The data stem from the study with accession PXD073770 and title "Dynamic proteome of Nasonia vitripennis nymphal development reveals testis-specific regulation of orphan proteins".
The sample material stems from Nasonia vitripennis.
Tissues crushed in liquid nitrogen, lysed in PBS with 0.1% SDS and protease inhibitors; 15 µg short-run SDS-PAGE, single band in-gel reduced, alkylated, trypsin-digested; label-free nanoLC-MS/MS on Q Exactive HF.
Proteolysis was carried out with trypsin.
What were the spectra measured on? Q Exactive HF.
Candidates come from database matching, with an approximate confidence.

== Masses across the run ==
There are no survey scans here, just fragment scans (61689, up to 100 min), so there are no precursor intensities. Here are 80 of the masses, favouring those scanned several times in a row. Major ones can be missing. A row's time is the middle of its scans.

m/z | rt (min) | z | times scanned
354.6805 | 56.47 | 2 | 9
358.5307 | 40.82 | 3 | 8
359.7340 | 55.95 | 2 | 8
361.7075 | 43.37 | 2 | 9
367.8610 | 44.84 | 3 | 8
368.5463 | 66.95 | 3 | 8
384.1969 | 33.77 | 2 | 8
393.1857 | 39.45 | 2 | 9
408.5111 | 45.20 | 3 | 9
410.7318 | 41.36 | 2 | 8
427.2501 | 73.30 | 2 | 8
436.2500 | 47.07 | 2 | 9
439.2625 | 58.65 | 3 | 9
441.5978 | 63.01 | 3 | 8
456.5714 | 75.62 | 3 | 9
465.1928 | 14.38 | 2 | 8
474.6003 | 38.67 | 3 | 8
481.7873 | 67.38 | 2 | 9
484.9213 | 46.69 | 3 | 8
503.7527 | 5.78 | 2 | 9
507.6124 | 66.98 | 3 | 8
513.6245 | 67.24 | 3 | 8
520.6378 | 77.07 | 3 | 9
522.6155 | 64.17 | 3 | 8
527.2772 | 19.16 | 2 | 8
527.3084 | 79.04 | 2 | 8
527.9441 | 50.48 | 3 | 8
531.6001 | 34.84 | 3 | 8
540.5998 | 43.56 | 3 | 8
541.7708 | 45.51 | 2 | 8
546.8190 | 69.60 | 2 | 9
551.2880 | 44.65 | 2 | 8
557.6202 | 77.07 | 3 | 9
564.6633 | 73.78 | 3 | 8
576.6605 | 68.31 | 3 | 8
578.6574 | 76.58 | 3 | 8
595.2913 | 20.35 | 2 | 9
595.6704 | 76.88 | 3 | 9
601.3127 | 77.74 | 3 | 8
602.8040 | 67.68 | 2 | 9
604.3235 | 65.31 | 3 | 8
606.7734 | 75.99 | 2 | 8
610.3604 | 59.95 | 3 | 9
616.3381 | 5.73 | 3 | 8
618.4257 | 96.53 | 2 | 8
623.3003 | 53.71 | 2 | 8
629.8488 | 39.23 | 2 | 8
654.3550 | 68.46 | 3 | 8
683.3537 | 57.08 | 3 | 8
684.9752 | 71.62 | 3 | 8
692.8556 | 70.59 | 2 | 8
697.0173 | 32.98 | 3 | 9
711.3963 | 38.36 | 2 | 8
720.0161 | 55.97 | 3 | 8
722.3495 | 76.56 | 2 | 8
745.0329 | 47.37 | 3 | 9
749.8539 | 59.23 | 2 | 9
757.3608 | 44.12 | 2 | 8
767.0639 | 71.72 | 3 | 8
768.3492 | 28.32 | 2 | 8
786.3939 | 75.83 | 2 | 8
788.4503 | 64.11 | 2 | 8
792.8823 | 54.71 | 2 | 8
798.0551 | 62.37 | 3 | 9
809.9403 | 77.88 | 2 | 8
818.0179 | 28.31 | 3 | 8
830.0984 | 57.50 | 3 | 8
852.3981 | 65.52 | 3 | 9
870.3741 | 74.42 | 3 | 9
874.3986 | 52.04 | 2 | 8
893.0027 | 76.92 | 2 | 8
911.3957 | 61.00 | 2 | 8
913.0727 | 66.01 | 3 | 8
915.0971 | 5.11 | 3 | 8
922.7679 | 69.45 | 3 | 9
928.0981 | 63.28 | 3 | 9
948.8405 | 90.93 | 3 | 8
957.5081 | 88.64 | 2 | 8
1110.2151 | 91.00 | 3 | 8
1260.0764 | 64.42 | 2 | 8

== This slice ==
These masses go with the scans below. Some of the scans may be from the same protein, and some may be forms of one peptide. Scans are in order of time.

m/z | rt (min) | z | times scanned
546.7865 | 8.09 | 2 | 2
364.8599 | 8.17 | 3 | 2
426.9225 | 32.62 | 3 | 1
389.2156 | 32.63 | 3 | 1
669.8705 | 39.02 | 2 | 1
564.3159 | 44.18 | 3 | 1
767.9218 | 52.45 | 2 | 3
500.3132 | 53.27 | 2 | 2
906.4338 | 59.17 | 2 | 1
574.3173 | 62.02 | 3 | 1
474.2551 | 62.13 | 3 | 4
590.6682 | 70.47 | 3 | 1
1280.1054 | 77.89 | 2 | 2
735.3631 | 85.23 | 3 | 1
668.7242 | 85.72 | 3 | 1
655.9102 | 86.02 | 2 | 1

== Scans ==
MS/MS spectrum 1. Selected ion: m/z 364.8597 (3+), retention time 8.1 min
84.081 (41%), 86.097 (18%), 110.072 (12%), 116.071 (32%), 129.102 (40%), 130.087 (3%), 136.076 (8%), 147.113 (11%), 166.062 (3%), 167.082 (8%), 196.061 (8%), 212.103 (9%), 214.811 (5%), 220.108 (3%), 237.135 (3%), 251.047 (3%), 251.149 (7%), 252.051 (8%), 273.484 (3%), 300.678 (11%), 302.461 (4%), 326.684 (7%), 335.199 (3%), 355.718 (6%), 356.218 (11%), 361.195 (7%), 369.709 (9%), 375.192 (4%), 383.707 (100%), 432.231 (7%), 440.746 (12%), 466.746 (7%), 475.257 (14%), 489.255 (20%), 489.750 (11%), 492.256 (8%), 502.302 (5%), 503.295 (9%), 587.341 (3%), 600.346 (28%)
Candidate sequences:
1. RRGPNANPNP, 0.90
From: 40S ribosomal protein S30 (100115833, A0A7M7HCB4)
Assignments:
116.07  y1
212.10  y2-H2O
326.68  b6 2+
375.19  b7-NH3 2+
383.71  b7 2+
432.23  b8 2+
489.26  b9 2+

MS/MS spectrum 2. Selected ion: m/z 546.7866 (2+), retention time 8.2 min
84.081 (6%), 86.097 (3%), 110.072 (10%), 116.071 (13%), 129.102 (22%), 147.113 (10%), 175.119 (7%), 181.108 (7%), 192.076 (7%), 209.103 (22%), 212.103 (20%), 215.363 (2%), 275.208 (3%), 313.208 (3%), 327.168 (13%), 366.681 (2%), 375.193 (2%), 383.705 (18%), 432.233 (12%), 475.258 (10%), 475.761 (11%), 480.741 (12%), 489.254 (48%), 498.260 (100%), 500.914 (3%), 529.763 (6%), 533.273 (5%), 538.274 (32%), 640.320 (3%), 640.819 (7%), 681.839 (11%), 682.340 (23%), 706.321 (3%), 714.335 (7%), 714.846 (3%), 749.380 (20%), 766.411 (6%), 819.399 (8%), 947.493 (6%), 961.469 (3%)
Same neutral mass as scan 1, in a different charge state and at about the same time. Shared peaks include scan 1's b7 2+, b8 2+, b9 2+ and y1.
Candidate sequences:
1. RRGPNANPNP, 0.90
From: 40S ribosomal protein S30 (100115833, A0A7M7HCB4)
Assignments:
116.07  y1
212.10  y2-H2O
313.21  b2
327.17  y3
375.19  b7-NH3 2+
383.71  b7 2+
432.23  b8 2+
480.74  b9-NH3 2+
489.25  b9 2+
538.27  precursor-NH3 2+
706.32  y7-NH3
749.38  b7-NH3
766.41  b7

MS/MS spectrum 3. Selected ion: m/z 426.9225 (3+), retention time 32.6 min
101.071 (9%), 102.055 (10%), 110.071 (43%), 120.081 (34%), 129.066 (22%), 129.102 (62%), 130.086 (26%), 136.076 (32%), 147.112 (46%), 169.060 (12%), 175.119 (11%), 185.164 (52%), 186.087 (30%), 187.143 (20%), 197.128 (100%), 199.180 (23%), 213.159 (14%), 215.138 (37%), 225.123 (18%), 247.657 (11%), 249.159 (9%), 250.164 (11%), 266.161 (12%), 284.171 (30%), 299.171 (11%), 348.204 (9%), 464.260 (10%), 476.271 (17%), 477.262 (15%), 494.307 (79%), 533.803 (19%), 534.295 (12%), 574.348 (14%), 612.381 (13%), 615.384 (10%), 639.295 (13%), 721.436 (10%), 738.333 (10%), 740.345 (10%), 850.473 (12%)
Candidate sequences:
1. VIIGSHQINAVK, 0.90
From: Protein farnesyltransferase subunit beta (A0A7M7QHA4)
Assignments:
101.07  imm Q
110.07  imm H
129.10  y1-H2O
130.09  y1-NH3
147.11  y1
185.16  a2
213.16  b2
299.17  int INA
477.26  y9 2+
533.80  y10 2+

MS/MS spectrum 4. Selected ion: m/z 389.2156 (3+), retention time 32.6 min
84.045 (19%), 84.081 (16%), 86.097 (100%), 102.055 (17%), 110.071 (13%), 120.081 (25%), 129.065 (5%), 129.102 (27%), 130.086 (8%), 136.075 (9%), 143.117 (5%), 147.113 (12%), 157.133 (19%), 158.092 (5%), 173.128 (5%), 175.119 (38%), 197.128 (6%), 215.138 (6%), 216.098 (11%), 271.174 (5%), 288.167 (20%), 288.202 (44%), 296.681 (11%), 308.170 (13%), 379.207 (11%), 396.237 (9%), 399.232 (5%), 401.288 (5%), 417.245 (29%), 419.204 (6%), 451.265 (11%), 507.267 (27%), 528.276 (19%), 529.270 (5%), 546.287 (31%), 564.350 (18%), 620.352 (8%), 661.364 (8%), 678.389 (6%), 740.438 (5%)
Candidate sequences:
1. GLHAQIEEIR, 0.99
From: 26S proteasome non-ATPase regulatory subunit 7 (100114199, A0A7M7H5H6)
Assignments:
84.05  imm E-H2O
86.10  imm L/I
102.06  imm E
110.07  imm H
143.12  a2
158.09  y1-NH3
175.12  y1
271.17  y2-NH3
288.20  y2
308.17  b3
379.21  b4
399.23  y3-H2O
417.25  y3
507.27  b5
528.28  y4-H2O
546.29  y4
620.35  b6

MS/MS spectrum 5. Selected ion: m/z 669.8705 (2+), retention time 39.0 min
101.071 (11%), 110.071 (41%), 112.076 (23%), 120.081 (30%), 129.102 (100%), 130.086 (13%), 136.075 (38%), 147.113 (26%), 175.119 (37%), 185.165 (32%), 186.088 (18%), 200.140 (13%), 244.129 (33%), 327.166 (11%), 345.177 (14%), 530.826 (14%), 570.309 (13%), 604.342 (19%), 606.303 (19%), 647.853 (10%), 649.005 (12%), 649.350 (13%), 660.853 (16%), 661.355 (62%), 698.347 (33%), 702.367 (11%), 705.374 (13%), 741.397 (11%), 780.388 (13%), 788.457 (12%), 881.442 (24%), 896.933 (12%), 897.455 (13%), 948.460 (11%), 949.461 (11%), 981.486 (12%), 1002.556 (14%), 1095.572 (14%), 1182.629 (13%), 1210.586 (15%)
Candidate sequences:
1. RFVNVVQTYGR, 0.60
From: 40S ribosomal protein S30 (100115833, A0A7M7HCB4), if the peptide is right
Assignments:
101.07  imm Q
120.08  imm F
136.08  imm Y
175.12  y1
606.30  y5-H2O
660.85  precursor-H2O 2+
661.36  precursor-NH3 2+
705.37  y6-H2O
1182.63  y10

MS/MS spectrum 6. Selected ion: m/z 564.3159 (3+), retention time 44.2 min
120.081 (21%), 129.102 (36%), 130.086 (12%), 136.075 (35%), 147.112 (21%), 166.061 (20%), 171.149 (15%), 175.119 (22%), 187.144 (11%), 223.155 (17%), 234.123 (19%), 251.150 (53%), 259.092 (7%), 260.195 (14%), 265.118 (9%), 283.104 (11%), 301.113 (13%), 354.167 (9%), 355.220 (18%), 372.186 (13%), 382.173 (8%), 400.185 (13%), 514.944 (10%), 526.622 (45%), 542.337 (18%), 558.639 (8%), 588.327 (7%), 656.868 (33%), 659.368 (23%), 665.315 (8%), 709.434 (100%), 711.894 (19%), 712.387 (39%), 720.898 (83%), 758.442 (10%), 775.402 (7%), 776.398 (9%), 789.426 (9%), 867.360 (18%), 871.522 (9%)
Candidate sequences:
1. LHQNDVAINELIRR, 0.90
From: 26S proteasome non-ATPase regulatory subunit 7 (100114199, A0A7M7H5H6)
Assignments:
175.12  y1
223.16  a2
251.15  b2
400.19  int NDVA
526.62  y13 3+
542.34  y9 2+
558.64  precursor-NH3 3+
656.87  y11 2+
711.89  y12-H2O 2+
712.39  y12-NH3 2+
720.90  y12 2+
789.43  y13 2+

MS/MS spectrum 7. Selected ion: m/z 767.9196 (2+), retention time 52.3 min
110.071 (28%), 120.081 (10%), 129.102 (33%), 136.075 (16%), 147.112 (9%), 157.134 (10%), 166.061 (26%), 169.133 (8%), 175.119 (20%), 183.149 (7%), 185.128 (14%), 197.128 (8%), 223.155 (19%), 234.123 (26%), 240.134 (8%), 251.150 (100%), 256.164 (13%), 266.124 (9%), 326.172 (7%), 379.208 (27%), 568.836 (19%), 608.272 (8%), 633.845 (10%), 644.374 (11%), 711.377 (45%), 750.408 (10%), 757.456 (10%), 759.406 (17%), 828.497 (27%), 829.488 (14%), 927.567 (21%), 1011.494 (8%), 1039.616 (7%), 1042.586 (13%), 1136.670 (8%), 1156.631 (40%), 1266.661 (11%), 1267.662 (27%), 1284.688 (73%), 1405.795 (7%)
Against scan 6, the neutral mass is about 156.10 Da lighter. The peaks in common include that scan's b2 and y1. Shifted by that mass, divided by the ion's charge: scan 6's y13 2+ to 711.38 (y12 2+ here).
Candidate sequences:
1. LHQNDVAINELIR, 0.99
From: 26S proteasome non-ATPase regulatory subunit 7 (100114199, A0A7M7H5H6)
Assignments:
110.07  imm H
157.13  int AI-CO
175.12  y1
185.13  int AI
223.16  a2
251.15  b2
266.12  int HQ
379.21  b3
608.27  b5
633.85  y11-H2O 2+
644.37  y5
711.38  y12 2+
757.46  y6
759.41  precursor-NH3 2+
828.50  y7
927.57  y8
1042.59  y9
1156.63  y10
1267.66  y11-NH3
1284.69  y11

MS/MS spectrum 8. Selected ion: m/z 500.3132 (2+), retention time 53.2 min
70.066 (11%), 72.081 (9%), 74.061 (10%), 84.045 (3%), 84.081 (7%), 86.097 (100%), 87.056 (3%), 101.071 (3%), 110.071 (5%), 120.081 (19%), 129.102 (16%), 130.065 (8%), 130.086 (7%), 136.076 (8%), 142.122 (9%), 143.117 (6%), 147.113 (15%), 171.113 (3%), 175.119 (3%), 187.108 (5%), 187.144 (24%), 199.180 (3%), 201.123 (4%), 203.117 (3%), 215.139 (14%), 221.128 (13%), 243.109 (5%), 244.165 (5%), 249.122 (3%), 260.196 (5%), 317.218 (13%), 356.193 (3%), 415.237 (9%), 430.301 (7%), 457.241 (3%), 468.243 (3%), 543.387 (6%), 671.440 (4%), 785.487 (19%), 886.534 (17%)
Candidate sequences:
1. ITNQLLGLK, 0.99
From: 26S proteasome non-ATPase regulatory subunit 7 (100114199, A0A7M7H5H6)
Assignments:
74.06  imm T
84.05  imm Q-NH3
84.08  imm K-NH3
86.10  imm L/I
87.06  imm N
101.07  imm Q
129.10  y1-H2O
130.09  y1-NH3
143.12  int LG-CO
147.11  y1
171.11  int LG
187.14  a2
215.14  b2
243.11  int NQ
260.20  y2
317.22  y3
356.19  int NQL
430.30  y4
457.24  b4
543.39  y5
671.44  y6
785.49  y7
886.53  y8

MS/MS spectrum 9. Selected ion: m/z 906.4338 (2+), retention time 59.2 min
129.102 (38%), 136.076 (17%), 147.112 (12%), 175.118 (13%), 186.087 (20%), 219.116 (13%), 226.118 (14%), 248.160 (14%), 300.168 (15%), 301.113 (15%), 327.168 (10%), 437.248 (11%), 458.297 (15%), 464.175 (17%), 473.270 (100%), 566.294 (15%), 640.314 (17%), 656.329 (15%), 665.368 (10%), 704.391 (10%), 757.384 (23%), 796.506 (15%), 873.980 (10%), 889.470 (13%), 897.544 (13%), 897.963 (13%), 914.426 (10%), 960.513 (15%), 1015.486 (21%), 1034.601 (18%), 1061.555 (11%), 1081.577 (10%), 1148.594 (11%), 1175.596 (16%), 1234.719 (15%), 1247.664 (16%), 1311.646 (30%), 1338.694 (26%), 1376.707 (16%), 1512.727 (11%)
Candidate sequences:
1. LEDDYNTANASLSELR with an M+1 precursor, 0.90
From: Rab GTPase-activating protein 1 (A0A7M7M1L7)
Assignments:
136.08  imm Y
175.12  y1
704.39  y6
889.47  y8
960.51  y9
1061.56  y10
1175.60  y11

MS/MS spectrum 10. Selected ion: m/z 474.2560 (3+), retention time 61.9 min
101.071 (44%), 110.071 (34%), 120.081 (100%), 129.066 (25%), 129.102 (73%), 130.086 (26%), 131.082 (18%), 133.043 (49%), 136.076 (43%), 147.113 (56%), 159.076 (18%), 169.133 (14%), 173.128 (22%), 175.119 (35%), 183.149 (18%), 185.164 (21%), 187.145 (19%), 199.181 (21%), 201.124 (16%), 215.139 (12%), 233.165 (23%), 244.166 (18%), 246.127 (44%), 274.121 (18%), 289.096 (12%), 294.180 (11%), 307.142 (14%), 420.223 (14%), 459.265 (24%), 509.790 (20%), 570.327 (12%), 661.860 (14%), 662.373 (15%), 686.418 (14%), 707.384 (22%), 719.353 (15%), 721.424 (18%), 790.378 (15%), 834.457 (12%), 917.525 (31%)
Candidate sequences:
1. GAC[Carbamidomethyl]LTPIHFYIK with an M+1 precursor, 0.99
From: SET and MYND domain-containing protein 4 (A0A7M7G5I3)
Assignments:
101.07  a2
110.07  imm H
120.08  imm F
129.07  b2
129.10  y1-H2O
130.09  y1-NH3
133.04  imm C(cam)
136.08  imm Y
147.11  y1
187.15  int LT-CO
215.14  int LT
246.13  int C[Carbamidomethyl]L-CO
274.12  int C[Carbamidomethyl]L
289.10  b3
459.27  y7 2+
509.79  y8 2+
570.33  y4
707.38  y5
917.53  y7

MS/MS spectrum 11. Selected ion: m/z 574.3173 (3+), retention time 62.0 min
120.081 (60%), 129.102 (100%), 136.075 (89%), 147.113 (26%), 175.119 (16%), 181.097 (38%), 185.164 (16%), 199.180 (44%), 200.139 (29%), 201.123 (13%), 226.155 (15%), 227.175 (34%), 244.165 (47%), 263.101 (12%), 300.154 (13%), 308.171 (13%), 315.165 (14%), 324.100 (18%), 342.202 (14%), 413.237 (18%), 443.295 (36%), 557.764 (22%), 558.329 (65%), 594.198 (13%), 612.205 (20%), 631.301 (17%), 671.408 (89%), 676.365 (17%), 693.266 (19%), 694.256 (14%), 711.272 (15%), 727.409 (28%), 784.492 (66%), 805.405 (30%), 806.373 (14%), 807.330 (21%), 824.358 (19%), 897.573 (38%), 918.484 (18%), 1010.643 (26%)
Candidate sequences:
1. YC[Carbamidomethyl]SNSVLIIIDAKPK, 0.99
From: 26S proteasome non-ATPase regulatory subunit 7 (100114199, A0A7M7H5H6)
Assignments:
129.10  y1-H2O
136.08  imm Y
147.11  y1
199.18  int LI-CO
200.14  int AK
226.16  y2-H2O
227.18  int LI
244.17  y2
300.15  int IDA
315.17  int DAK
324.10  b2
342.20  int IID
413.24  int IIDA
443.30  y4
558.33  y5
594.20  b5-H2O
612.21  b5
671.41  y6
693.27  b6-H2O
694.26  b6-NH3
711.27  b6
784.49  y7
807.33  b7-NH3
824.36  b7
897.57  y8

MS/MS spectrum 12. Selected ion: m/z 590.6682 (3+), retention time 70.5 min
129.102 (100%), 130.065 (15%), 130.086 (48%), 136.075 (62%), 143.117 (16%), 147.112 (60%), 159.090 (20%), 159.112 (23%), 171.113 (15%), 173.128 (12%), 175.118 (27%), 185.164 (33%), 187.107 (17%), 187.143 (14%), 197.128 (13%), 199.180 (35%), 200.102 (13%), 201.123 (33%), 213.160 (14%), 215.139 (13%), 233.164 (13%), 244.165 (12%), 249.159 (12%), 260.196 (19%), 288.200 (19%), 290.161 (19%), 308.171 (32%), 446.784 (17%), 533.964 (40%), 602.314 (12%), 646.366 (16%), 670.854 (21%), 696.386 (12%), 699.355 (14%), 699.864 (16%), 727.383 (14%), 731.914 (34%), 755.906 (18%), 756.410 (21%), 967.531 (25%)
Candidate sequences:
1. GLHAQIEEIRSYLLK, 0.99
From: 26S proteasome non-ATPase regulatory subunit 7 (100114199, A0A7M7H5H6)
Assignments:
129.10  y1-H2O
130.09  y1-NH3
136.08  imm Y
143.12  a2
147.11  y1
171.11  b2
187.14  y3 2+
260.20  y2
290.16  b3-H2O
308.17  b3
446.78  y7 2+
533.96  y13 3+
699.36  b12 2+
731.91  y12 2+
755.91  b13 2+
756.41  b13 2+ 13C

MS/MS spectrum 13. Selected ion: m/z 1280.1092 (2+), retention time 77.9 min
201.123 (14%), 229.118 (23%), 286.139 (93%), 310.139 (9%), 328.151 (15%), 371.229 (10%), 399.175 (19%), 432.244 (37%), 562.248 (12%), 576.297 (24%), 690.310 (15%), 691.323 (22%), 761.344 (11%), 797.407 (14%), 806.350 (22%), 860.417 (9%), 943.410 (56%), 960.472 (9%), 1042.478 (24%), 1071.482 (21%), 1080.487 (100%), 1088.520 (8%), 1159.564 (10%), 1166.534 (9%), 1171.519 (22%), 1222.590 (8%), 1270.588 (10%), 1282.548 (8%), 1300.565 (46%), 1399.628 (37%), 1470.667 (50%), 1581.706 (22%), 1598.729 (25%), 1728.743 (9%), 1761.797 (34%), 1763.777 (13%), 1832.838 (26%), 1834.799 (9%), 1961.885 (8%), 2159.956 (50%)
Candidate sequences:
1. DLGLPTEAYQAVEEVHDDGSPTSK with an M+1 precursor, 0.99
From: 26S proteasome non-ATPase regulatory subunit 7 (100114199, A0A7M7H5H6)
Assignments:
201.12  a2
229.12  b2
286.14  b3
310.14  int PTE-H2O
328.15  int PTE
432.24  y4
562.25  int PTEAY
576.30  y6
690.31  int PTEAYQ
691.32  y7
797.41  b8
806.35  y8
943.41  y9
960.47  b9
1042.48  y10
1080.49  y20 2+
1088.52  b10
1159.56  b11
1171.52  y11
1270.59  precursor-H2O 2+
1282.55  y12-H2O
1300.57  y12
1399.63  y13
1470.67  y14
1581.71  y15-NH3
1598.73  y15
1761.80  y16
1832.84  y17
1961.89  y18
2159.96  y20

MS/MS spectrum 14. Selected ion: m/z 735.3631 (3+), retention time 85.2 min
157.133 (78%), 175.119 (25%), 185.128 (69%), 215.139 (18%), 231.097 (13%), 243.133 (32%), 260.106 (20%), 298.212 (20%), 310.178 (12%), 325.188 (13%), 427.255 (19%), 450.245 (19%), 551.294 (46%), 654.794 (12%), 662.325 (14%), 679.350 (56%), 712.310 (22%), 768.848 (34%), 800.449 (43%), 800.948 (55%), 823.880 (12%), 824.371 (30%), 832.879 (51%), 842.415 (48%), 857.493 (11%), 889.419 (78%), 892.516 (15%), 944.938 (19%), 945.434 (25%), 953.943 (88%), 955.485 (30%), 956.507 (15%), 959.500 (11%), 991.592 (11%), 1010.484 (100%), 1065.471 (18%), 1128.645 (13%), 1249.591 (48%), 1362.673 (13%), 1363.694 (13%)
Candidate sequences:
1. QTKSELVSSSSDLHAEVGSSR, 0.60
From: Protein SZT2 (A0A7M7QK99), if the peptide is right
Assignments:
175.12  y1
842.42  y8
1249.59  b12
1362.67  b13

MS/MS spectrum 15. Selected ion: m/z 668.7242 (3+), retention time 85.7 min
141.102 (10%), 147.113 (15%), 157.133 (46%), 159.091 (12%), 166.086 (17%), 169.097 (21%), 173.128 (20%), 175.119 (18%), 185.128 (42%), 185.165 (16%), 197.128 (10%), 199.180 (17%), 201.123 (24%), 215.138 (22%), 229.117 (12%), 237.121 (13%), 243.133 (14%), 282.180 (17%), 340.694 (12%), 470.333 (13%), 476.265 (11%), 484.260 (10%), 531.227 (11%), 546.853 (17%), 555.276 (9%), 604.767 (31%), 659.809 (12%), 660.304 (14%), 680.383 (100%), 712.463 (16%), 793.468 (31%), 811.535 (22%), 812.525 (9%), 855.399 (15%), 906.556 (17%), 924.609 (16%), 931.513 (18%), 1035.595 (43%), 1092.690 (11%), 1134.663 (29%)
Candidate sequences:
1. ALLSSVDALVEILPVTAHR, 0.90
From: non-specific protein-tyrosine kinase (A0A7M7QG07)
Assignments:
157.13  a2
173.13  int LS-CO
175.12  y1
185.13  b2
197.13  int PV
201.12  int LS
215.14  int EI-CO
229.12  int VE
243.13  int EI
340.69  y6 2+
484.26  y4
680.38  y6
793.47  y7
906.56  y8
1035.60  y9
1134.66  y10

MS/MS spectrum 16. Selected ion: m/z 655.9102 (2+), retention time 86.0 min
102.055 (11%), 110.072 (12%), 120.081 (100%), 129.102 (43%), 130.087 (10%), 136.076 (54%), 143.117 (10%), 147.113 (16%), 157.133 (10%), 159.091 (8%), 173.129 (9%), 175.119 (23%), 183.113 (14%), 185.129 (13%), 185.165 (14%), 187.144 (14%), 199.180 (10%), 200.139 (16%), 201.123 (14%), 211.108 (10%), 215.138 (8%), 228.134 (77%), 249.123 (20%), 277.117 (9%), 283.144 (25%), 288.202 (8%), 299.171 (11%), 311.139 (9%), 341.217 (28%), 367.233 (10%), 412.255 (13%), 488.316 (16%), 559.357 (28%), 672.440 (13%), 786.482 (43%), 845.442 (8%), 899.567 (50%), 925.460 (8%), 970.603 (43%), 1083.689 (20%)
Candidate sequences:
1. LNLALNLASLIR, 0.99
From: Rab GTPase-activating protein 1 (A0A7M7M1L7)
Assignments:
157.13  int LA-CO
173.13  int SL-CO
175.12  y1
183.11  int SL-H2O
185.13  int LA
200.14  a2
201.12  int SL
211.11  b2-NH3
228.13  b2
288.20  y2
299.17  int NLA
341.22  b3
412.26  b4
488.32  y4
559.36  y5
672.44  y6
786.48  y7
899.57  y8
970.60  y9
1083.69  y10

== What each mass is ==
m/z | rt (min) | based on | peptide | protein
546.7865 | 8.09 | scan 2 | RRGPNANPNP | 40S ribosomal protein S30 (A0A7M7HCB4)
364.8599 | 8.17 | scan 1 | RRGPNANPNP | 40S ribosomal protein S30 (A0A7M7HCB4)
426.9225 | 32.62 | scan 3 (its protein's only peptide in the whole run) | VIIGSHQINAVK | Protein farnesyltransferase subunit beta (A0A7M7QHA4) (rests on one peptide)
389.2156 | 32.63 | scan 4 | GLHAQIEEIR | 26S proteasome non-ATPase regulatory subunit 7 (A0A7M7H5H6)
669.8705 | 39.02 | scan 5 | RFVNVVQTYGR (uncertain) | 40S ribosomal protein S30 (A0A7M7HCB4), if the peptide is right
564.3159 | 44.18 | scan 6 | LHQNDVAINELIRR | 26S proteasome non-ATPase regulatory subunit 7 (A0A7M7H5H6)
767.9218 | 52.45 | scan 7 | LHQNDVAINELIR | 26S proteasome non-ATPase regulatory subunit 7 (A0A7M7H5H6)
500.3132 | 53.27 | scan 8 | ITNQLLGLK | 26S proteasome non-ATPase regulatory subunit 7 (A0A7M7H5H6)
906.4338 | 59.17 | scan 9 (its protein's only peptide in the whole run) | LEDDYNTANASLSELR with an M+1 precursor | Rab GTPase-activating protein 1 (A0A7M7M1L7) (rests on one peptide)
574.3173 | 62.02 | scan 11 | YC[Carbamidomethyl]SNSVLIIIDAKPK | 26S proteasome non-ATPase regulatory subunit 7 (A0A7M7H5H6)
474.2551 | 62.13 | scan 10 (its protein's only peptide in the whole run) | GAC[Carbamidomethyl]LTPIHFYIK with an M+1 precursor | SET and MYND domain-containing protein 4 (A0A7M7G5I3) (rests on one peptide)
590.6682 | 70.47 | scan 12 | GLHAQIEEIRSYLLK | 26S proteasome non-ATPase regulatory subunit 7 (A0A7M7H5H6)
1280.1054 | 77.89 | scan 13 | DLGLPTEAYQAVEEVHDDGSPTSK with an M+1 precursor | 26S proteasome non-ATPase regulatory subunit 7 (A0A7M7H5H6)
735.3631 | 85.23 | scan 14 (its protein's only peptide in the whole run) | QTKSELVSSSSDLHAEVGSSR (uncertain) | Protein SZT2 (A0A7M7QK99), if the peptide is right (rests on one peptide)
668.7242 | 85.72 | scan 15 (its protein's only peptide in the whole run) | ALLSSVDALVEILPVTAHR | non-specific protein-tyrosine kinase (A0A7M7QG07) (rests on one peptide)
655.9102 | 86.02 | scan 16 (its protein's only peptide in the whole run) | LNLALNLASLIR | Rab GTPase-activating protein 1 (A0A7M7M1L7) (rests on one peptide)

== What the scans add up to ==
- Scans 4, 6, 7, 8, 11, 12 and 13: 7 peptides of 26S proteasome non-ATPase regulatory subunit 7 (100114199, A0A7M7H5H6). These scans cover residues 104-156 and 194-217 of its 317 residues.
- Scans 9 and 16: 2 peptides of Rab GTPase-activating protein 1 (A0A7M7M1L7). These scans cover residues 481-492 and 885-900 of its 1044 residues.